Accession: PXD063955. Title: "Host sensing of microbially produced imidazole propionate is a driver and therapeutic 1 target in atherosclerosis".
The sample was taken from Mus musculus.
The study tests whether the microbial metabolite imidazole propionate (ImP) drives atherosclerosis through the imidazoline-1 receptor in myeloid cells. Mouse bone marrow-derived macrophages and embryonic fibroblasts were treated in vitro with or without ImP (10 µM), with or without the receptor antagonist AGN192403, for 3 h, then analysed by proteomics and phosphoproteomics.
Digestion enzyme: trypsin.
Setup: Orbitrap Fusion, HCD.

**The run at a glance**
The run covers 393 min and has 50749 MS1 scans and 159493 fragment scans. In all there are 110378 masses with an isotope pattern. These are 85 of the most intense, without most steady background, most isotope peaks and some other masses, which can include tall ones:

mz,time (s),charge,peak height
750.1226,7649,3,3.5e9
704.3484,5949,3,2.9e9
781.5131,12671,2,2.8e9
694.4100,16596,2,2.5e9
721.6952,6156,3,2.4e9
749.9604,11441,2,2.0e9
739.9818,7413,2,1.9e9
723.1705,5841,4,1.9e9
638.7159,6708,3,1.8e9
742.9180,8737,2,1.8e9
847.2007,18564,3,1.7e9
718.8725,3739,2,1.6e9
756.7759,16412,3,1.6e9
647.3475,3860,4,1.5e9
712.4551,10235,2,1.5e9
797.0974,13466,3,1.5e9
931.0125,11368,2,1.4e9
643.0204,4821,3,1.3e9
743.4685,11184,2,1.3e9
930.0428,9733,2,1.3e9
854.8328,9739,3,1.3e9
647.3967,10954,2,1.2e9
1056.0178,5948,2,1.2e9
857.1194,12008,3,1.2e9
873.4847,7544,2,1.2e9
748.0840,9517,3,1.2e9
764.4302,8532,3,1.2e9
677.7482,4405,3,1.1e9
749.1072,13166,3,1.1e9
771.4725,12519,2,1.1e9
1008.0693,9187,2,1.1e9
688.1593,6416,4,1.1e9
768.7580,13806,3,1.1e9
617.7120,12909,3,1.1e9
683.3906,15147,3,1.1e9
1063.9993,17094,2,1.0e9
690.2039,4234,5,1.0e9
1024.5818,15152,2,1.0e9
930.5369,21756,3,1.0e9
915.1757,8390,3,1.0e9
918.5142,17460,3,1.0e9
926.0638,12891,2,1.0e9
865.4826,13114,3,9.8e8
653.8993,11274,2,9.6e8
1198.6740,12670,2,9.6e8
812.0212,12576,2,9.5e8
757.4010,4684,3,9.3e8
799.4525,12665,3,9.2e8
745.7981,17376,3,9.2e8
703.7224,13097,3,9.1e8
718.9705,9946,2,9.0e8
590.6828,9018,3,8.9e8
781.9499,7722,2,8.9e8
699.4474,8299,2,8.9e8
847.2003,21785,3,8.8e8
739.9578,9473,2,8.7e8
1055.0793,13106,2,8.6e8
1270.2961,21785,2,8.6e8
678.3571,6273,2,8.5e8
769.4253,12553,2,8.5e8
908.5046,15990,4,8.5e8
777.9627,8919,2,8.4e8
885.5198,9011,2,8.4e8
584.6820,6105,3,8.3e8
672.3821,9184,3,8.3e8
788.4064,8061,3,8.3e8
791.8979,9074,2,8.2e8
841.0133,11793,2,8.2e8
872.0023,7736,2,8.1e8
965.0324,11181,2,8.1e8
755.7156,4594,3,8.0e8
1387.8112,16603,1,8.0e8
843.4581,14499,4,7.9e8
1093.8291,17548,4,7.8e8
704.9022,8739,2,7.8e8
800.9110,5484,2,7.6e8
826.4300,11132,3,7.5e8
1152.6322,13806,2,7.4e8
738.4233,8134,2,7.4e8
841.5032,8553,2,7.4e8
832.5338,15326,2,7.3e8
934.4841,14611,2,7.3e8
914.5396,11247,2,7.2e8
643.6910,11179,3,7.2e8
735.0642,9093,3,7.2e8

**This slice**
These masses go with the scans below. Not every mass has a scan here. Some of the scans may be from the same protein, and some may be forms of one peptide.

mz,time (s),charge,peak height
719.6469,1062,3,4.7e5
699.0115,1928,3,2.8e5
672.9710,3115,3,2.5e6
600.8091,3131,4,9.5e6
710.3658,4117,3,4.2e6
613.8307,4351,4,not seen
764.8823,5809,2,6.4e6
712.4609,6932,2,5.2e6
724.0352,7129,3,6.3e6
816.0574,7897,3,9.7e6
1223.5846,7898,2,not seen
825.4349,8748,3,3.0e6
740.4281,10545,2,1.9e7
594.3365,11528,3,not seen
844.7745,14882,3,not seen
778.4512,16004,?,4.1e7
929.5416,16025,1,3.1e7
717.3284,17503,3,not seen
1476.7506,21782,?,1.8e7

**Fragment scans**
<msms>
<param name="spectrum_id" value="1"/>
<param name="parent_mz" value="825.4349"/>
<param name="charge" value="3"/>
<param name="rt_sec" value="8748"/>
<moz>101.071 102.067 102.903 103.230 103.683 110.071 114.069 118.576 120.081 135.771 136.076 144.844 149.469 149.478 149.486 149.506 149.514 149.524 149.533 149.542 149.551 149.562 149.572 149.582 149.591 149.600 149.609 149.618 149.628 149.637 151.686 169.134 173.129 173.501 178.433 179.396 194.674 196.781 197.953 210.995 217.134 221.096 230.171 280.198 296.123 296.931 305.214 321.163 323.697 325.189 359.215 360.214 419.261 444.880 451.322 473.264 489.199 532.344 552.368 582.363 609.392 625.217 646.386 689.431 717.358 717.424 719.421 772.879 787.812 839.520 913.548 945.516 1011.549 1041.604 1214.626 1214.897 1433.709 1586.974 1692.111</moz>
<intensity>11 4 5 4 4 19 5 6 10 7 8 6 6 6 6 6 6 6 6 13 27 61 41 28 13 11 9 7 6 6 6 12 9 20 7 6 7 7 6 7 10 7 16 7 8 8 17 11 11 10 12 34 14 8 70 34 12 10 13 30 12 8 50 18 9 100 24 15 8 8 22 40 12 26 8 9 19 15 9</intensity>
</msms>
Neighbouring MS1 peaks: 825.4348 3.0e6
Sequences that fit:
* [+304.2071]-NLNAPVQPFEDPEHMK[+304.2071] (0.99)
Fragment annotation: b4 (717.424) | y1 (451.322) | b3 (646.386) | y5 (945.516) | y5 2+ (473.264) | y3 2+ (360.214) | y2 (582.363) | b7 (1041.604) | y3 (719.421) | b6 (913.548) | immonium H (110.071) | y9 (1433.709) | a4 (689.431) | cleaved tag (305.214) | y10-NH3 2+ (772.879) | b1 (419.261) | int. PFED (489.199) | immonium Q (101.071) | int. PVQ (325.189) | immonium F (120.081) | b2 (532.344) | y9 2+ (717.358)

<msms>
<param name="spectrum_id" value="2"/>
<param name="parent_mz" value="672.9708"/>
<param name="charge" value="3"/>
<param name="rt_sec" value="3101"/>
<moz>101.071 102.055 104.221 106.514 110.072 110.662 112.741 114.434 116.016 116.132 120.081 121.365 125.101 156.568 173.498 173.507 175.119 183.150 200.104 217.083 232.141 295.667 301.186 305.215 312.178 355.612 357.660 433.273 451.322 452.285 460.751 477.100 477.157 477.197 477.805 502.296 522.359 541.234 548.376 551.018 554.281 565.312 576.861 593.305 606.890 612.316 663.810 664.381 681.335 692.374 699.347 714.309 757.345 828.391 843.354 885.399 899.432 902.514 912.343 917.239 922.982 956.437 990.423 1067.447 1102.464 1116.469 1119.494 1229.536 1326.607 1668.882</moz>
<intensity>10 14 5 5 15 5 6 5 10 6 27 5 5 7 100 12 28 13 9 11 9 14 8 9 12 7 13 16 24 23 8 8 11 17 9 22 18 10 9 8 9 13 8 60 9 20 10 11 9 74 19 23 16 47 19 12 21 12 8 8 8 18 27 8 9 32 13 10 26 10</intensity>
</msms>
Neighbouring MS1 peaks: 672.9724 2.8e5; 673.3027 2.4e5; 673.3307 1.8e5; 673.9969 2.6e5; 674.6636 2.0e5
Sequences that fit:
* [+304.2071]-FC[+57.0215]SEAQFEC[+57.0215]QNHR (0.99)
Fragment annotation: b4 (828.391) | y1 (175.119) | y7 (990.423) | immonium F (120.081) | b1 (452.285) | y5 (714.309) | b5 (899.432) | b2 (612.316) | y6 (843.354) | b3 (699.347) | immonium H (110.072) | immonium E (102.055) | y5 2+ (357.660) | y2 (312.178) | immonium Q (101.071) | cleaved tag (305.215) | b3-H2O (681.335) | y4 (554.281)

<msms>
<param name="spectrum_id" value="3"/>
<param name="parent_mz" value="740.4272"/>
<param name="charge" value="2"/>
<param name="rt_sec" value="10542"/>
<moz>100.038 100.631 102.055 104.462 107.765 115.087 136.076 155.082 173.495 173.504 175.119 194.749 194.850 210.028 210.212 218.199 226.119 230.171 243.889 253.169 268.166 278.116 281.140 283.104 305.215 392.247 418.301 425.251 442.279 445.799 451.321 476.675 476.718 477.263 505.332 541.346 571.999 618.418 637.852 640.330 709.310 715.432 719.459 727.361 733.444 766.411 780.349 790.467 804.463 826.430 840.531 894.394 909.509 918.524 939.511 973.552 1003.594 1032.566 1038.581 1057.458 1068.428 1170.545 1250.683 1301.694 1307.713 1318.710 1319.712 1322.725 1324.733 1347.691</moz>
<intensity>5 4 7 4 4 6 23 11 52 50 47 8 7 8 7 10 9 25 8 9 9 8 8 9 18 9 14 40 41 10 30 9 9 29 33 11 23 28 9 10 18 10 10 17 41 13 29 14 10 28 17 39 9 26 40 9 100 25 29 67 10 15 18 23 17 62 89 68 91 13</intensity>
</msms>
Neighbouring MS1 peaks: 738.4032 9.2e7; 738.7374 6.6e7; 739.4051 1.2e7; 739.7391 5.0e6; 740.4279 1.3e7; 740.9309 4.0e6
Sequences that fit:
* [+304.2071]-GDYSVLVPGLR (0.99)
Fragment annotation: y9 (1003.594) | y1 (175.119) | y4 (442.279) | y4-NH3 (425.251) | b6 (939.511) | b7 (1038.581) | b2 (477.263) | b5 (826.430) | immonium Y (136.076) | cleaved tag (305.215) | b4 (727.361) | y8 (840.531) | y5 (541.346) | b3 (640.330) | int. PGL (268.166)

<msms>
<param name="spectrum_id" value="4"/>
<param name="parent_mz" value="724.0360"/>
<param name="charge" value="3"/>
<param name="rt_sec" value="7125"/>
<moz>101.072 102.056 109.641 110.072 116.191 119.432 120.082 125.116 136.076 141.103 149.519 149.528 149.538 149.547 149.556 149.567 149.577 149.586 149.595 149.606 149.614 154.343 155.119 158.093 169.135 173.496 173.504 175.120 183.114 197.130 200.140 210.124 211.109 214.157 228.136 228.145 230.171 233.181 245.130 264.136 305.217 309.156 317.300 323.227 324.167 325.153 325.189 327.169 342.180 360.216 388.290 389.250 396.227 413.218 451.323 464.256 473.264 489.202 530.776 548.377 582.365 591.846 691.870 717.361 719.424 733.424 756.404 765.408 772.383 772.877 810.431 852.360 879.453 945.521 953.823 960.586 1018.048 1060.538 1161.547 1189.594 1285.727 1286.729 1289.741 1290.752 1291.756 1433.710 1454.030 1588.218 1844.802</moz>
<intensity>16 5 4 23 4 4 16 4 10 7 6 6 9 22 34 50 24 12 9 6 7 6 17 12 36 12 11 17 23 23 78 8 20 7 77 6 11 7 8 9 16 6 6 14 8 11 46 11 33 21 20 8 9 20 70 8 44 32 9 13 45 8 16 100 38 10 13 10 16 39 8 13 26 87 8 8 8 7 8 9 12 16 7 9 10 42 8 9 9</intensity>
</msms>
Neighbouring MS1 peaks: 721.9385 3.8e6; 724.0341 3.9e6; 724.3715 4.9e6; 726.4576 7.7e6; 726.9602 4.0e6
Against scan 1, this peptide measures about 304.20 Da lighter. Shared peaks include scan 1's y1, y2, y3, y3 2+, y5, y5 2+, y9 and y9 2+. Moved by the same mass: that scan's b3 to 342.180, b4 to 413.218.
Sequences that fit:
* NLNAPVQPFEDPEHMK[+304.2071] (0.99)
Fragment annotation: y9 2+ (717.361) | y5 (945.521) | a2 (200.140) | b2 (228.136) | y1 (451.323) | int. PVQ (325.189) | y2 (582.365) | y5 2+ (473.264) | y9 (1433.710) | y10-NH3 2+ (772.877) | y3 (719.424) | int. PV-CO (169.135) | b3 (342.180) | int. PFED (489.202) | y12 2+ (879.453) | immonium H (110.072) | int. PV (197.130) | y3 2+ (360.216) | b4 (413.218) | b2-NH3 (211.109) | cleaved tag (305.217) | immonium F (120.082) | y10-H2O 2+ (772.383) | immonium Q (101.072) | b3-NH3 (325.153) | int. LNAP (396.227) | y7 (1189.594) | y6 2+ (530.776) | b3-H2O (324.167) | b2-H2O (210.124) | int. PF (245.130) | y5-H2O 2+ (464.256) | immonium E (102.056)

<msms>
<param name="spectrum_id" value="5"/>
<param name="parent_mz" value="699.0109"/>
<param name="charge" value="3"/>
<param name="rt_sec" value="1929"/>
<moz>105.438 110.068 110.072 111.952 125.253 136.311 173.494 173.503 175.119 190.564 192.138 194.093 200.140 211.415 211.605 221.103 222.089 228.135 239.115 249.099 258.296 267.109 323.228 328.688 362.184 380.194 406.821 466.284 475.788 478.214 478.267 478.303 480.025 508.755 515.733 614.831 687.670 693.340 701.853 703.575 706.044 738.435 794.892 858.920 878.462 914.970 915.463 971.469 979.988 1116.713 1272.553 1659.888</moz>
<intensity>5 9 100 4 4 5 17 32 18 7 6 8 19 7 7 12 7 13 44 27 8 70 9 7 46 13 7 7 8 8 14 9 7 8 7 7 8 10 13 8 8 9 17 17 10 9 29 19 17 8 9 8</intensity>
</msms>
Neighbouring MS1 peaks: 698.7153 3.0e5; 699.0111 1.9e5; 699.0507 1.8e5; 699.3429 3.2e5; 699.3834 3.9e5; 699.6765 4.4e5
Sequences that fit:
* HELQANC[+57.0215]YEEVK[+304.2071]DR (0.60)
Fragment annotation: immonium H (110.072) | b2 (267.109) | b3-H2O (362.184) | a2 (239.115) | b2-H2O (249.099) | y1 (175.119) | b3 (380.194) | y8 2+ (701.853) | b6 (693.340) | y12 2+ (914.970) | y5 2+ (475.788)

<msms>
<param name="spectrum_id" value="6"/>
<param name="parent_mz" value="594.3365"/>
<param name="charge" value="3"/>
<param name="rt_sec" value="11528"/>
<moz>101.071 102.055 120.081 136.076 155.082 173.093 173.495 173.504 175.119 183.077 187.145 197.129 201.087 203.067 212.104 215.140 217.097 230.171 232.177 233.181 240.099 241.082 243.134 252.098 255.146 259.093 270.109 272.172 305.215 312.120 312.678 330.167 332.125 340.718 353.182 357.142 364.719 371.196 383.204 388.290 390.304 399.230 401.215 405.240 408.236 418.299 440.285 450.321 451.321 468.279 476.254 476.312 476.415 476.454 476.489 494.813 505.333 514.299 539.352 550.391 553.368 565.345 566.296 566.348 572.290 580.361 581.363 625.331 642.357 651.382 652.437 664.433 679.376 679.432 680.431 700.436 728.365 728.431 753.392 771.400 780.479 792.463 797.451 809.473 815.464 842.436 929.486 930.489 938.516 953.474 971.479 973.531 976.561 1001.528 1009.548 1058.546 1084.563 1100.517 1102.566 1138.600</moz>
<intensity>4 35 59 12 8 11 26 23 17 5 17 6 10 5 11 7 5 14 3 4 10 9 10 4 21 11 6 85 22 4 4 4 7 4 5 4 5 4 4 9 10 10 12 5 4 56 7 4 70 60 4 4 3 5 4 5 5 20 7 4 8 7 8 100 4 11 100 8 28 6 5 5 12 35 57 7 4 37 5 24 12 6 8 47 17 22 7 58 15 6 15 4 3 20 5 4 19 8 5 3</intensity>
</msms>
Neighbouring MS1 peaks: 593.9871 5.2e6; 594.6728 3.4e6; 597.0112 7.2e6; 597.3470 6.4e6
Sequences that fit:
* [+304.2071]-LYFSDATLDK[+304.2071] (0.99)
Fragment annotation: b2 (581.363) | y2 (566.348) | y1 (451.321) | immonium F (120.081) | b5 (930.489) | b1 (418.299) | b3 (728.431) | y3 (679.432) | cleaved tag (305.215) | b6 (1001.528) | b7-H2O (1084.563) | int. TL-CO (187.145) | b4 (815.464) | y4 (780.479) | immonium Y (136.076) | int. AT (173.093) | a1 (390.304) | a2 (553.368) | b4-H2O (797.451) | int. AT-H2O (155.082) | int. TL (215.140) | a3 (700.436) | int. TL-H2O (197.129) | b7 (1102.566) | int. SD (203.067) | int. TLD (330.167) | a6 (973.531)
Apparently also in the isolation window: [+304.2071]-YVLEEAEQLEPR, charge 3, m/z 593.99; its peaks: y1 (175.119) | y2 (272.172) | y3 (401.215) | y4 (514.299) | y5 (642.357) | b3 (680.431) | y6 (771.400) | b4 (809.473) | y7 (842.436) | b5 (938.516) | y8 (971.479) | b6 (1009.548) | y9 (1100.517) | b7 (1138.600)

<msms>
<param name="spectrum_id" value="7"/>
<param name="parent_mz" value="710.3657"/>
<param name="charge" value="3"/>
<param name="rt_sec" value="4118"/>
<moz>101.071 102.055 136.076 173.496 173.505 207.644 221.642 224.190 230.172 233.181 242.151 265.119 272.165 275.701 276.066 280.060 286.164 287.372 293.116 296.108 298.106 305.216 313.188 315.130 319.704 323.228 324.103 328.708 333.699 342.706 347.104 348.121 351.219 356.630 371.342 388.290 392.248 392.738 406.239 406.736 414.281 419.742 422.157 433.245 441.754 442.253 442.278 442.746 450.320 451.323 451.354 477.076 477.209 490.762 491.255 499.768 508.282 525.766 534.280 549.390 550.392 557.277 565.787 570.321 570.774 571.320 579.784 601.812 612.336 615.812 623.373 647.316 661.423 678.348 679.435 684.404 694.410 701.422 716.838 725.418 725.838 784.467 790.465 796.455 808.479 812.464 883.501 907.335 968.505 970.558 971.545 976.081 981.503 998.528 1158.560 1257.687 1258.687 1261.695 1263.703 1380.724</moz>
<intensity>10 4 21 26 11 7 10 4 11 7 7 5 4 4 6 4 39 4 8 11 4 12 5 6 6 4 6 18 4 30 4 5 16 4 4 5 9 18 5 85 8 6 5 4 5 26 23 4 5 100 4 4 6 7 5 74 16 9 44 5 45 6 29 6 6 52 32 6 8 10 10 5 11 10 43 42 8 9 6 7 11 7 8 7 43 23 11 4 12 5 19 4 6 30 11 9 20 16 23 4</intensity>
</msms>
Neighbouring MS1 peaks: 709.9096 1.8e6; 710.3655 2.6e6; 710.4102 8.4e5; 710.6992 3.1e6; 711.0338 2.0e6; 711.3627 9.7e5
Sequences that fit:
* [+304.2071]-HELQAN[+0.9840]C[+57.0215]YEEVK[+304.2071] (0.99)
Fragment annotation: y1 (451.323) | b4 2+ (406.736) | b6 2+ (499.768) | b2 (571.320) | y2 (550.392) | y4 (808.479) | y3 (679.435) | b3 (684.404) | b2 2+ (286.164) | b7 2+ (579.784) | b6 (998.528) | b3 2+ (342.706) | b5 2+ (442.253) | b1 (442.278) | b4 (812.464) | immonium Y (136.076) | y5 (971.545) | cleaved tag (305.216) | b7 (1158.560) | b5 (883.501) | y3-H2O (661.423) | b9 2+ (725.838) | int. C[+57.0215]Y-CO (296.108) | b1 2+ (221.642) | immonium Q (101.071) | a1 (414.281) | int. YE (293.116) | y4-H2O (790.465) | b6-H2O 2+ (490.762) | a4 (784.467) | int. LQ (242.151) | int. C[+57.0215]Y (324.103) | int. QAN[+0.9840] (315.130) | b6-NH3 (981.503) | b9-H2O 2+ (716.838) | int. N[+0.9840]C[+57.0215] (276.066) | b7-H2O 2+ (570.774) | b6-NH3 2+ (491.255) | int. YE-CO (265.119) | int. LQA (313.188) | int. YEE (422.157) | b5-H2O 2+ (433.245) | b3-H2O 2+ (333.699) | y2 2+ (275.701) | int. AN[+0.9840]C[+57.0215] (347.104) | immonium E (102.055)

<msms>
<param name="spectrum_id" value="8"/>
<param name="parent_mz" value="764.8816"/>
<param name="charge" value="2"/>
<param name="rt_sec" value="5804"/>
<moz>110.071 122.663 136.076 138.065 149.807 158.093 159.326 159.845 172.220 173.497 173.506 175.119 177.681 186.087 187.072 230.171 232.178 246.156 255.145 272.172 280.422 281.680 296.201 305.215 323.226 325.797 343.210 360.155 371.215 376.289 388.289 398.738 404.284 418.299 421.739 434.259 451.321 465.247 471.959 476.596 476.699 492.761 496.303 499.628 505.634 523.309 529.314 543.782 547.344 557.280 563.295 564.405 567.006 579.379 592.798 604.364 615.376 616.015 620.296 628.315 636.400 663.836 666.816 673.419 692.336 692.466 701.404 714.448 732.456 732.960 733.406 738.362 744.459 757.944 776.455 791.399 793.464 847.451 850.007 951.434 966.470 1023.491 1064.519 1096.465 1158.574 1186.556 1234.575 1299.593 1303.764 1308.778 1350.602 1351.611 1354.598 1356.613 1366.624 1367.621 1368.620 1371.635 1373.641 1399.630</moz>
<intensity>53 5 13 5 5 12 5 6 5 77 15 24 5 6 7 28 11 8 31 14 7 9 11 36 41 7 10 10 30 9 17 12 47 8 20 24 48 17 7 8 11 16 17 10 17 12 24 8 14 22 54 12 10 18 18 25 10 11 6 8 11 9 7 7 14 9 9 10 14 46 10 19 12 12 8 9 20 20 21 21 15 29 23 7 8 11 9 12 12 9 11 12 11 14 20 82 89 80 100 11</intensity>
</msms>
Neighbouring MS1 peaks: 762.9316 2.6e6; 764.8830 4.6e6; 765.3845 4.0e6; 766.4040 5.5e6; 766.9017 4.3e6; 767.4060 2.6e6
Sequences that fit:
* [+304.2071]-C[+57.0215]LC[+57.0215]VEGYAPR (0.99)
Fragment annotation: y5 (563.295) | cleaved tag (305.215) | y2-NH3 (255.145) | b6 (1023.491) | y1 (175.119) | y9 (1064.519) | y8 (951.434) | b3 (738.362) | b1 (465.247) | b5 (966.470) | y6 (692.336) | y2 (272.172) | immonium Y (136.076) | y1-NH3 (158.093) | b7 (1186.556) | y3 (343.210) | y7 (791.399)

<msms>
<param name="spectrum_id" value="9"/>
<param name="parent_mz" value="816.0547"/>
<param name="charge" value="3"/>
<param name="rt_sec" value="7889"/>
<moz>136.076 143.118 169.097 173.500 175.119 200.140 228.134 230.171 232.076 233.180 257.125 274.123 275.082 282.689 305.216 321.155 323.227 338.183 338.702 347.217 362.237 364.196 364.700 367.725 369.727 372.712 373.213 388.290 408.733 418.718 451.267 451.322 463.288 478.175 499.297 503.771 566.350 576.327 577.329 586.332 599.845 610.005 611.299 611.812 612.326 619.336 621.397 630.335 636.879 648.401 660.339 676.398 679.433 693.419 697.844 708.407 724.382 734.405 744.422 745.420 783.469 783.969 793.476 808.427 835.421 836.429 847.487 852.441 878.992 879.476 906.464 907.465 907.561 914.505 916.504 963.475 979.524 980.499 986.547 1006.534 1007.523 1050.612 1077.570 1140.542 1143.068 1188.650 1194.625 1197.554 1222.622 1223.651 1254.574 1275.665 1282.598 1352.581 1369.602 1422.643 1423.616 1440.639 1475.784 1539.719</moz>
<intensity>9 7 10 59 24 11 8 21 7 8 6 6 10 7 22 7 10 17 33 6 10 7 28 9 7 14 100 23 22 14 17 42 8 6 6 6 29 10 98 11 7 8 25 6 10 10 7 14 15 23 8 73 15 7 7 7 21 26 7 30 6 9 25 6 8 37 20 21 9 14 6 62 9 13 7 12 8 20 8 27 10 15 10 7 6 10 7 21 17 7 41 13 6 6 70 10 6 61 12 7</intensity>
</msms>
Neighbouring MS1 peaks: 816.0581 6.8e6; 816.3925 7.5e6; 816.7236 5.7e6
Sequences that fit:
* [+304.2071]-GTNVC[+57.0215]AVAN[+0.9840]GGC[+57.0215]QQLC[+57.0215]LYR (0.40)
Fragment annotation: b3 (577.329) | b4 (676.398) | y11 (1369.602) | b6 (907.465) | y12 (1440.639) | y10 (1254.574) | b5 (836.429) | b7 (1006.534) | y4 (611.299) | y1 (175.119) | a4 (648.401) | cleaved tag (305.216) | y5 (724.382) | y9 (1197.554) | y6 (852.441) | y7 (980.499) | y2 (338.183) | y3 (451.267) | a6 (879.476) | y7-NH3 (963.475) | b1 (362.237) | b8 (1077.570) | int. GGC[+57.0215] (275.082) | immonium Y (136.076) | b2 (463.288) | y6-NH3 (835.421) | y13 (1539.719) | y2-NH3 (321.155) | int. C[+57.0215]A (232.076) | y8 (1140.542) | int. LC[+57.0215] (274.123) | int. QQ (257.125) | y11-NH3 (1352.581) | y12-NH3 (1423.616)

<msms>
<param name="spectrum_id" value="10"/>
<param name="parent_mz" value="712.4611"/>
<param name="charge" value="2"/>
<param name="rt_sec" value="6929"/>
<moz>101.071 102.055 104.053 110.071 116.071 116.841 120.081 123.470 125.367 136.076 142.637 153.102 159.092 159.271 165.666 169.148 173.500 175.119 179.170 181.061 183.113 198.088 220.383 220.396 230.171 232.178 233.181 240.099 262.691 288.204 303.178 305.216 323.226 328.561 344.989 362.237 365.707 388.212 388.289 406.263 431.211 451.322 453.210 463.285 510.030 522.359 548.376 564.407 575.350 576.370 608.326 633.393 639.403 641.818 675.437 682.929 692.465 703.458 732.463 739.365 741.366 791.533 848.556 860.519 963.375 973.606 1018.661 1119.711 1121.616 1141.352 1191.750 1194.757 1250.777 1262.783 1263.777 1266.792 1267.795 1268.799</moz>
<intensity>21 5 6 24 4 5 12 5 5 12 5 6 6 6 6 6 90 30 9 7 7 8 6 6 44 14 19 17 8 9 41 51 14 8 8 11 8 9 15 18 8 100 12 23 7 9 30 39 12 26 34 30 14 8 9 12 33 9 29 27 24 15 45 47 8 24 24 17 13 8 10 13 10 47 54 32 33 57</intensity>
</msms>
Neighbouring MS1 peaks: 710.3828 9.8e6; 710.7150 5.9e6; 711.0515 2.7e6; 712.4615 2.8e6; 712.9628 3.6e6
Sequences that fit:
* [+304.2071]-TGIGVQLK[+304.2071] (0.99)
Fragment annotation: y1 (451.322) | cleaved tag (305.216) | b6 (860.519) | y5 (848.556) | y2 (564.407) | y3 (692.465) | b4 (633.393) | a3 (548.376) | b5 (732.463) | b3 (576.370) | b7 (973.606) | y7 (1018.661) | b2 (463.285) | immonium Q (101.071) | b1 (406.263) | y4 (791.533) | y3-NH3 (675.437) | parent-H2O 2+ (703.458)

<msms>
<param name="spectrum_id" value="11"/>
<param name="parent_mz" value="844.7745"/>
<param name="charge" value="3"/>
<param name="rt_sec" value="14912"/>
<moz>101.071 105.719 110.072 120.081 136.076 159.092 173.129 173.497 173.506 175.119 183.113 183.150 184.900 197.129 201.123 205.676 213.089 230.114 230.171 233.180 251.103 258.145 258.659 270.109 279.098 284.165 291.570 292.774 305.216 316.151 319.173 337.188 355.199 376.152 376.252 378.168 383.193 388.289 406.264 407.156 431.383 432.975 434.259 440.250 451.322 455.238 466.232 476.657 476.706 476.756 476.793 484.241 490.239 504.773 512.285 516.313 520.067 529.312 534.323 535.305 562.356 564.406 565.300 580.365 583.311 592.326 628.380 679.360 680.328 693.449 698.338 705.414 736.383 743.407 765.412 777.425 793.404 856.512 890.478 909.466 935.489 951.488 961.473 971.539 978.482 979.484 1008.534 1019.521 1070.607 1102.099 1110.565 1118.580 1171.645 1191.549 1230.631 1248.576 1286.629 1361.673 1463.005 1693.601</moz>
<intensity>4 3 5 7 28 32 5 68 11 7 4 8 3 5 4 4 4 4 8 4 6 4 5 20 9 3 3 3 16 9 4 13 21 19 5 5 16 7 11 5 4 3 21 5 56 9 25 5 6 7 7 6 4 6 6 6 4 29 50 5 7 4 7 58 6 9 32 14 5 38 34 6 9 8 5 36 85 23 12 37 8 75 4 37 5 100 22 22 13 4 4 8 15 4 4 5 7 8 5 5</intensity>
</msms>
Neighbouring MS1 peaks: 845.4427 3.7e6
Sequences that fit:
* [+304.2071]-ETGSGGWPN[+0.9840]GLTVDYLEK[+304.2071] (0.98)
Fragment annotation: b7 (979.484) | b6 (793.404) | a7 (951.488) | y2 (580.365) | y1 (451.322) | y3 (693.449) | y5 (971.539) | y11 2+ (777.425) | immonium W (159.092) | immonium Y (136.076) | y4 (856.512) | b1 (434.259) | int. PN[+0.9840]G (270.109) | int. PN[+0.9840]GL (383.193) | cleaved tag (305.216) | b4 (679.360) | y6 (1070.607) | a1 (406.264) | b3 (592.326) | int. TVD (316.151) | int. DY (279.098) | b5 (736.383) | b11 (1361.673) | y2-H2O (562.356) | int. PN[+0.9840]GLTV (583.311) | int. DY-CO (251.103) | int. PN[+0.9840]GLT (484.241) | b2 (535.305) | a6 (765.412) | b10 (1248.576) | int. VDY (378.168) | int. TV-CO (173.129) | b7-H2O (961.473) | int. TV-H2O (183.113) | int. TV (201.123) | int. PN[+0.9840] (213.089)

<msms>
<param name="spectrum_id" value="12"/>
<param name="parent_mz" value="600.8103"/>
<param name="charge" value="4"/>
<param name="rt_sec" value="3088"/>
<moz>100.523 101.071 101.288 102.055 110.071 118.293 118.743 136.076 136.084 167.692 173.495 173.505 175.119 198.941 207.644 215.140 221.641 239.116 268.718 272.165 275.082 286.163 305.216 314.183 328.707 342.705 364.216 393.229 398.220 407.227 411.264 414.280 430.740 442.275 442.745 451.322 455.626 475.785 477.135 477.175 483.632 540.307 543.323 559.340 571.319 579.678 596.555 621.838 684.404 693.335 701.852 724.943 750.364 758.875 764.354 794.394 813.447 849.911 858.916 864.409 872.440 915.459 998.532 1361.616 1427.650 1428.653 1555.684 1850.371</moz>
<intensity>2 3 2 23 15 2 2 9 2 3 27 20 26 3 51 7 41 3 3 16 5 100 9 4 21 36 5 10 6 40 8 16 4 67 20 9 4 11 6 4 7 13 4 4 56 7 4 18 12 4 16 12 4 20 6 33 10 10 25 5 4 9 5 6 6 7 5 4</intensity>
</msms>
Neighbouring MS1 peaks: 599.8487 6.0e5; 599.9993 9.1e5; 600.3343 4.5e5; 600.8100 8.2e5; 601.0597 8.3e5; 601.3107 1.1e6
Relative to scan 7, this peptide measures about 271.14 Da heavier. Shared peaks include that scan's b1, b1 2+, b2, b2 2+, b3, b3 2+ and b6. Shifted by that mass, divided by the ion's charge: scan 7's y2 2+ to 411.264 (y4 2+ here).
Sequences that fit:
* [+304.2071]-HELQ[+0.9840]ANC[+57.0215]YEEVK[+304.2071]DR (0.99)
Fragment annotation: b2 2+ (286.163) | b1 (442.275) | b2 (571.319) | b1 2+ (221.641) | b4 2+ (407.227) | b3 2+ (342.705) | y10 2+ (794.394) | y1 (175.119) | y11 2+ (858.916) | immonium E (102.055) | y9 2+ (758.875) | b5 2+ (442.745) | y7 2+ (621.838) | a1 (414.280) | y8 2+ (701.852) | immonium H (110.071) | y6 2+ (540.307) | b3 (684.404) | y5 2+ (475.785) | b4 (813.447) | y11-H2O 2+ (849.911) | cleaved tag (305.216) | immonium Y (136.076) | y12 2+ (915.459) | y4 2+ (411.264) | b4-H2O 2+ (398.220) | int. NC[+57.0215] (275.082) | b6 (998.532) | y8-NH3 2+ (693.335) | parent-NH3 4+ (596.555) | a2 (543.323) | y9-NH3 2+ (750.364)

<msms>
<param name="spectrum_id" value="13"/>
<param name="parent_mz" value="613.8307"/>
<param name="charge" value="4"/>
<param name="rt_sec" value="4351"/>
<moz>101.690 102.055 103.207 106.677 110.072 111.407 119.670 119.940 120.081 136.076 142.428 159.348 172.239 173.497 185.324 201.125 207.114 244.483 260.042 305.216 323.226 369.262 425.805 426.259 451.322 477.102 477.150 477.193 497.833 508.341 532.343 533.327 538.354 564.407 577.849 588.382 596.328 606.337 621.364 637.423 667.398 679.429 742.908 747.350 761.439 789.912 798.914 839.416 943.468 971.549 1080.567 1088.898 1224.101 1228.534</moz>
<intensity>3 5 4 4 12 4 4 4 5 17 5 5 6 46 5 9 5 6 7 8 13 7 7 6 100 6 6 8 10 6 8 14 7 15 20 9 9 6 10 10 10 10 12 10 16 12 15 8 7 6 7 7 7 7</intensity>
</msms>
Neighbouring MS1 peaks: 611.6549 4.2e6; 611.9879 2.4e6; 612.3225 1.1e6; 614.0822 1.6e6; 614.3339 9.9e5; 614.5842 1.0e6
Sequences that fit:
* [+304.2071]-K[+304.2071]LSGC[+57.0215]SQDC[+57.0215]EDLK[+304.2071] (0.99)
Fragment annotation: y1 (451.322) | b5 2+ (577.849) | y2 (564.407) | b8 2+ (742.908) | b4 2+ (497.833) | b6 2+ (621.364) | y3 (679.429) | cleaved tag (305.216) | b2 2+ (425.805) | b1 2+ (369.262) | immonium E (102.055)

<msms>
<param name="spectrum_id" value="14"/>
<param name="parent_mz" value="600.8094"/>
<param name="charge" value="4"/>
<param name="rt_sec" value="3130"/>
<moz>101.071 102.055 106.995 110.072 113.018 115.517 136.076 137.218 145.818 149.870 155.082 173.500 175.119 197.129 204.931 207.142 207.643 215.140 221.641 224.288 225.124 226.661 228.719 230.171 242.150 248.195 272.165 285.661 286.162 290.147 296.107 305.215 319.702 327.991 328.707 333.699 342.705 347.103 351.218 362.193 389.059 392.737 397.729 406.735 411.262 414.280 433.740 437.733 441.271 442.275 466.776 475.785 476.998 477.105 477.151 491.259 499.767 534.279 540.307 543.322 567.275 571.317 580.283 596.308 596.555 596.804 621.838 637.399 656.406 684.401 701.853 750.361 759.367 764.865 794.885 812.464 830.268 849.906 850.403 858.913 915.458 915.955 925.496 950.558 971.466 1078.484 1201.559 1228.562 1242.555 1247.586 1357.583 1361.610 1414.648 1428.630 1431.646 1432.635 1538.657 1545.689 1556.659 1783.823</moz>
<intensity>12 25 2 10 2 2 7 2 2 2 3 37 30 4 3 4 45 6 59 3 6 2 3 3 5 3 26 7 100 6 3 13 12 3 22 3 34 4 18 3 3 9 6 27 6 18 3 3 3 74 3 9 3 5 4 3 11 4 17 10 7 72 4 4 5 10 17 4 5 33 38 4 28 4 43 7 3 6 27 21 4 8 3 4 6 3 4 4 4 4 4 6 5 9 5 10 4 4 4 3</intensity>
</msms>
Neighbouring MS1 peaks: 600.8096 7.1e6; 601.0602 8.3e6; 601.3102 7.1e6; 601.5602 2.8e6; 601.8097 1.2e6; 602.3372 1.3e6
The same precursor as scan 12. A modification may sit on another residue here, which would move the fragments between the two sites. Recurring here: that scan's y1, y4 2+, y5 2+, y6 2+, y7 2+, y8 2+, y11 2+ and y12 2+.
Sequences that fit:
* [+304.2071]-HELQAN[+0.9840]C[+57.0215]YEEVK[+304.2071]DR (0.99)
Fragment annotation: b2 2+ (286.162) | b1 (442.275) | b2 (571.317) | b1 2+ (221.641) | y10 2+ (794.885) | y8 2+ (701.853) | b3 2+ (342.705) | b3 (684.401) | y1 (175.119) | y9 2+ (759.367) | b4 2+ (406.735) | y11-NH3 2+ (850.403) | immonium E (102.055) | y11 2+ (858.913) | a1 (414.280) | y6 2+ (540.307) | y7 2+ (621.838) | cleaved tag (305.215) | immonium Q (101.071) | b6 2+ (499.767) | immonium H (110.072) | parent-NH3 4+ isotope (596.804) | a2 (543.322) | y5 2+ (475.785) | y12 2+ isotope (915.955) | b4 (812.464) | immonium Y (136.076) | y2 (290.147) | y4 2+ (411.262) | y13-NH3 2+ (971.466) | y11-H2O 2+ (849.906) | b4-H2O 2+ (397.729) | parent-NH3 4+ (596.555) | int. LQ (242.150) | a3 (656.406) | y12 2+ (915.458) | int. AN[+0.9840]C[+57.0215] (347.103) | parent-H2O 4+ (596.308) | y5 (950.558) | y9-H2O 2+ (750.361) | b3-H2O 2+ (333.699) | b5-NH3 2+ (433.740) | y5-H2O 2+ (466.776)

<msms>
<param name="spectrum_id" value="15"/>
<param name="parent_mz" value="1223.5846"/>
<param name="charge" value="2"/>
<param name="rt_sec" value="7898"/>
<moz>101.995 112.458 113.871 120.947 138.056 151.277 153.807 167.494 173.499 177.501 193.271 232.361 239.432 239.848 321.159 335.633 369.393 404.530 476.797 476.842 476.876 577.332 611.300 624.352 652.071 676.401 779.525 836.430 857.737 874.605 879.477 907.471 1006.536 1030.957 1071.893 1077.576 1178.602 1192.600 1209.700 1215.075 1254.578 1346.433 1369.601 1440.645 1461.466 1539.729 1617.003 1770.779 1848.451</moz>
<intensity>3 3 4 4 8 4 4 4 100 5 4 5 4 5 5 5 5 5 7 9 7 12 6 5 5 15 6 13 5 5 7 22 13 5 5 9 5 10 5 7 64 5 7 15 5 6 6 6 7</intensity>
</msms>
Sequences that fit:
* [+304.2071]-GTNVC[+57.0215]AVAN[+0.9840]GGC[+57.0215]QQLC[+57.0215]LYR (0.90)
Fragment annotation: y10 (1254.578) | b6 (907.471) | b4 (676.401) | y12 (1440.645) | b7 (1006.536) | b5 (836.430) | b3 (577.332) | b9 (1192.600) | b8 (1077.576) | y11 (1369.601) | a6 (879.477) | parent-NH3 2+ (1215.075) | y15 (1770.779) | y4 (611.300) | y2-NH3 (321.159)

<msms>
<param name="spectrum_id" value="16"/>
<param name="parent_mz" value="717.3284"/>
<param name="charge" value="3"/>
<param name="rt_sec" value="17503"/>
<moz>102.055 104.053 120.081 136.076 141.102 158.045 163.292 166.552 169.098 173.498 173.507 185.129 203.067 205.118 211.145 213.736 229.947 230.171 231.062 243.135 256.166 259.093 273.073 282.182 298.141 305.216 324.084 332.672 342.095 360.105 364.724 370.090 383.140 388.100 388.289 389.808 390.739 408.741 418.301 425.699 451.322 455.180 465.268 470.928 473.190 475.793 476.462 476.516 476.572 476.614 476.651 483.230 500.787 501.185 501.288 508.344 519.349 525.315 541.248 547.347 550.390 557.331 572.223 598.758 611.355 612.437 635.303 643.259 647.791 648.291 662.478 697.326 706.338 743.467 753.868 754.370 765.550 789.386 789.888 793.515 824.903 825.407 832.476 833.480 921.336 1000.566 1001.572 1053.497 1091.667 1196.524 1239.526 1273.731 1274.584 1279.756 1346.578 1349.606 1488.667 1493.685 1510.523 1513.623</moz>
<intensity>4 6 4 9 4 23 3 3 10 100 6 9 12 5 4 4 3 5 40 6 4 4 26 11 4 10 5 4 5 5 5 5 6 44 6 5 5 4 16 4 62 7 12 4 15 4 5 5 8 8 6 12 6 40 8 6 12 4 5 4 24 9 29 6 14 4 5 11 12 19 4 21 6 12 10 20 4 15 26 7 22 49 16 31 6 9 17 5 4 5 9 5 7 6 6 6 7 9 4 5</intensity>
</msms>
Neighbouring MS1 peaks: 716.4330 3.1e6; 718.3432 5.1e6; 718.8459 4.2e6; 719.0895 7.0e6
Sequences that fit:
* [+304.2071]-C[+57.0215]VC[+57.0215]WPGYTGRDC[+57.0215]GTR as its M+1 isotope (0.35)
Fragment annotation: cleaved tag (305.216) | immonium Y (136.076) | b3-H2O (706.338)

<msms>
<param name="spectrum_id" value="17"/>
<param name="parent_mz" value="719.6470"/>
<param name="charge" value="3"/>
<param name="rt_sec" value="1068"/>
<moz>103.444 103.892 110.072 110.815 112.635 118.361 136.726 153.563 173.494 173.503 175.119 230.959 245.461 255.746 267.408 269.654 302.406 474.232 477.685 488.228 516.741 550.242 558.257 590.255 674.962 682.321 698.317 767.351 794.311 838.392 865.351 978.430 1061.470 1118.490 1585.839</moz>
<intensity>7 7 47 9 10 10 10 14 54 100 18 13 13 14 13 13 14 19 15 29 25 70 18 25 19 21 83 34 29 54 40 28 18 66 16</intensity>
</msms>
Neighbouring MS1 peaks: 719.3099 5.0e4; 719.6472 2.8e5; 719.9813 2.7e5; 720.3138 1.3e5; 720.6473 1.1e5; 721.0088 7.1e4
Sequences that fit:
* [+304.2071]-AC[+57.0215]AC[+57.0215]AHGM[+15.9949]LAEDGASC[+57.0215]R (0.99)
Fragment annotation: parent-CH4SO 3+ (698.317) | y5 (550.242) | y11-CH4SO (1118.490) | b5 (838.392) | immonium H (110.072) | y8 (865.351) | b4 (767.351) | b6 2+ (488.228) | y7 (794.311) | y9 (978.430) | b7 2+ (516.741) | b8 2+ (590.255) | b10 2+ (682.321) | y1 (175.119) | y10-CH4SO (1061.470)

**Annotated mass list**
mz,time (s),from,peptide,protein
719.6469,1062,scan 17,[+304.2071]-AC[+57.0215]AC[+57.0215]AHGM[+15.9949]LAEDGASC[+57.0215]R,Lrp1
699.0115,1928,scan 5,HELQANC[+57.0215]YEEVK[+304.2071]DR (uncertain),"Cfl1, if the peptide is right"
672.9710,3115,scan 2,[+304.2071]-FC[+57.0215]SEAQFEC[+57.0215]QNHR,Lrp1
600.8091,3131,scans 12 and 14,[+304.2071]-HELQ[+0.9840]ANC[+57.0215]YEEVK[+304.2071]DR,Cfl1
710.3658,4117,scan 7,[+304.2071]-HELQAN[+0.9840]C[+57.0215]YEEVK[+304.2071],Cfl1
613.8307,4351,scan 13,[+304.2071]-K[+304.2071]LSGC[+57.0215]SQDC[+57.0215]EDLK[+304.2071],Lrp1
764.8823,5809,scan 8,[+304.2071]-C[+57.0215]LC[+57.0215]VEGYAPR,Lrp1
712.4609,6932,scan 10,[+304.2071]-TGIGVQLK[+304.2071],Lrp1
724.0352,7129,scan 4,NLNAPVQPFEDPEHMK[+304.2071],Lrp1
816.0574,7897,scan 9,[+304.2071]-GTNVC[+57.0215]AVAN[+0.9840]GGC[+57.0215]QQLC[+57.0215]LYR (only a guess),"Lrp1, if the peptide is right"
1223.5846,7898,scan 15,[+304.2071]-GTNVC[+57.0215]AVAN[+0.9840]GGC[+57.0215]QQLC[+57.0215]LYR,Lrp1
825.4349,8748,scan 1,[+304.2071]-NLNAPVQPFEDPEHMK[+304.2071],Lrp1
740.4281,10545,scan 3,[+304.2071]-GDYSVLVPGLR,Lrp1
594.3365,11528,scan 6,[+304.2071]-LYFSDATLDK[+304.2071],Lrp1
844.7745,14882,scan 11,[+304.2071]-ETGSGGWPN[+0.9840]GLTVDYLEK[+304.2071],Lrp1
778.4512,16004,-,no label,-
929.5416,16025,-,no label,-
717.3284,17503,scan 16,[+304.2071]-C[+57.0215]VC[+57.0215]WPGYTGRDC[+57.0215]GTR as its M+1 isotope (only a guess),-
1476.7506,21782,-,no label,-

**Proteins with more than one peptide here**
- Scans 1, 2, 3, 4, 6, 8, 10, 11, 13, 15 and 17: 10 peptides of Prolow-density lipoprotein receptor-related protein 1 (Lrp1, Q91ZX7). These scans cover residues 1288-1298, 1430-1447, 2137-2144, 2156-2174, 2180-2196, 2220-2235, 2392-2401, 2734-2746, 2949-2961 and 3006-3015 of its 4545 residues. Scan 9 may belong here too.
- Scans 7, 12 and 14: 2 peptides of Cofilin-1 (Cfl1, P18760). These scans cover residues 133-146 of its 166 residues. Scan 5 may belong here too.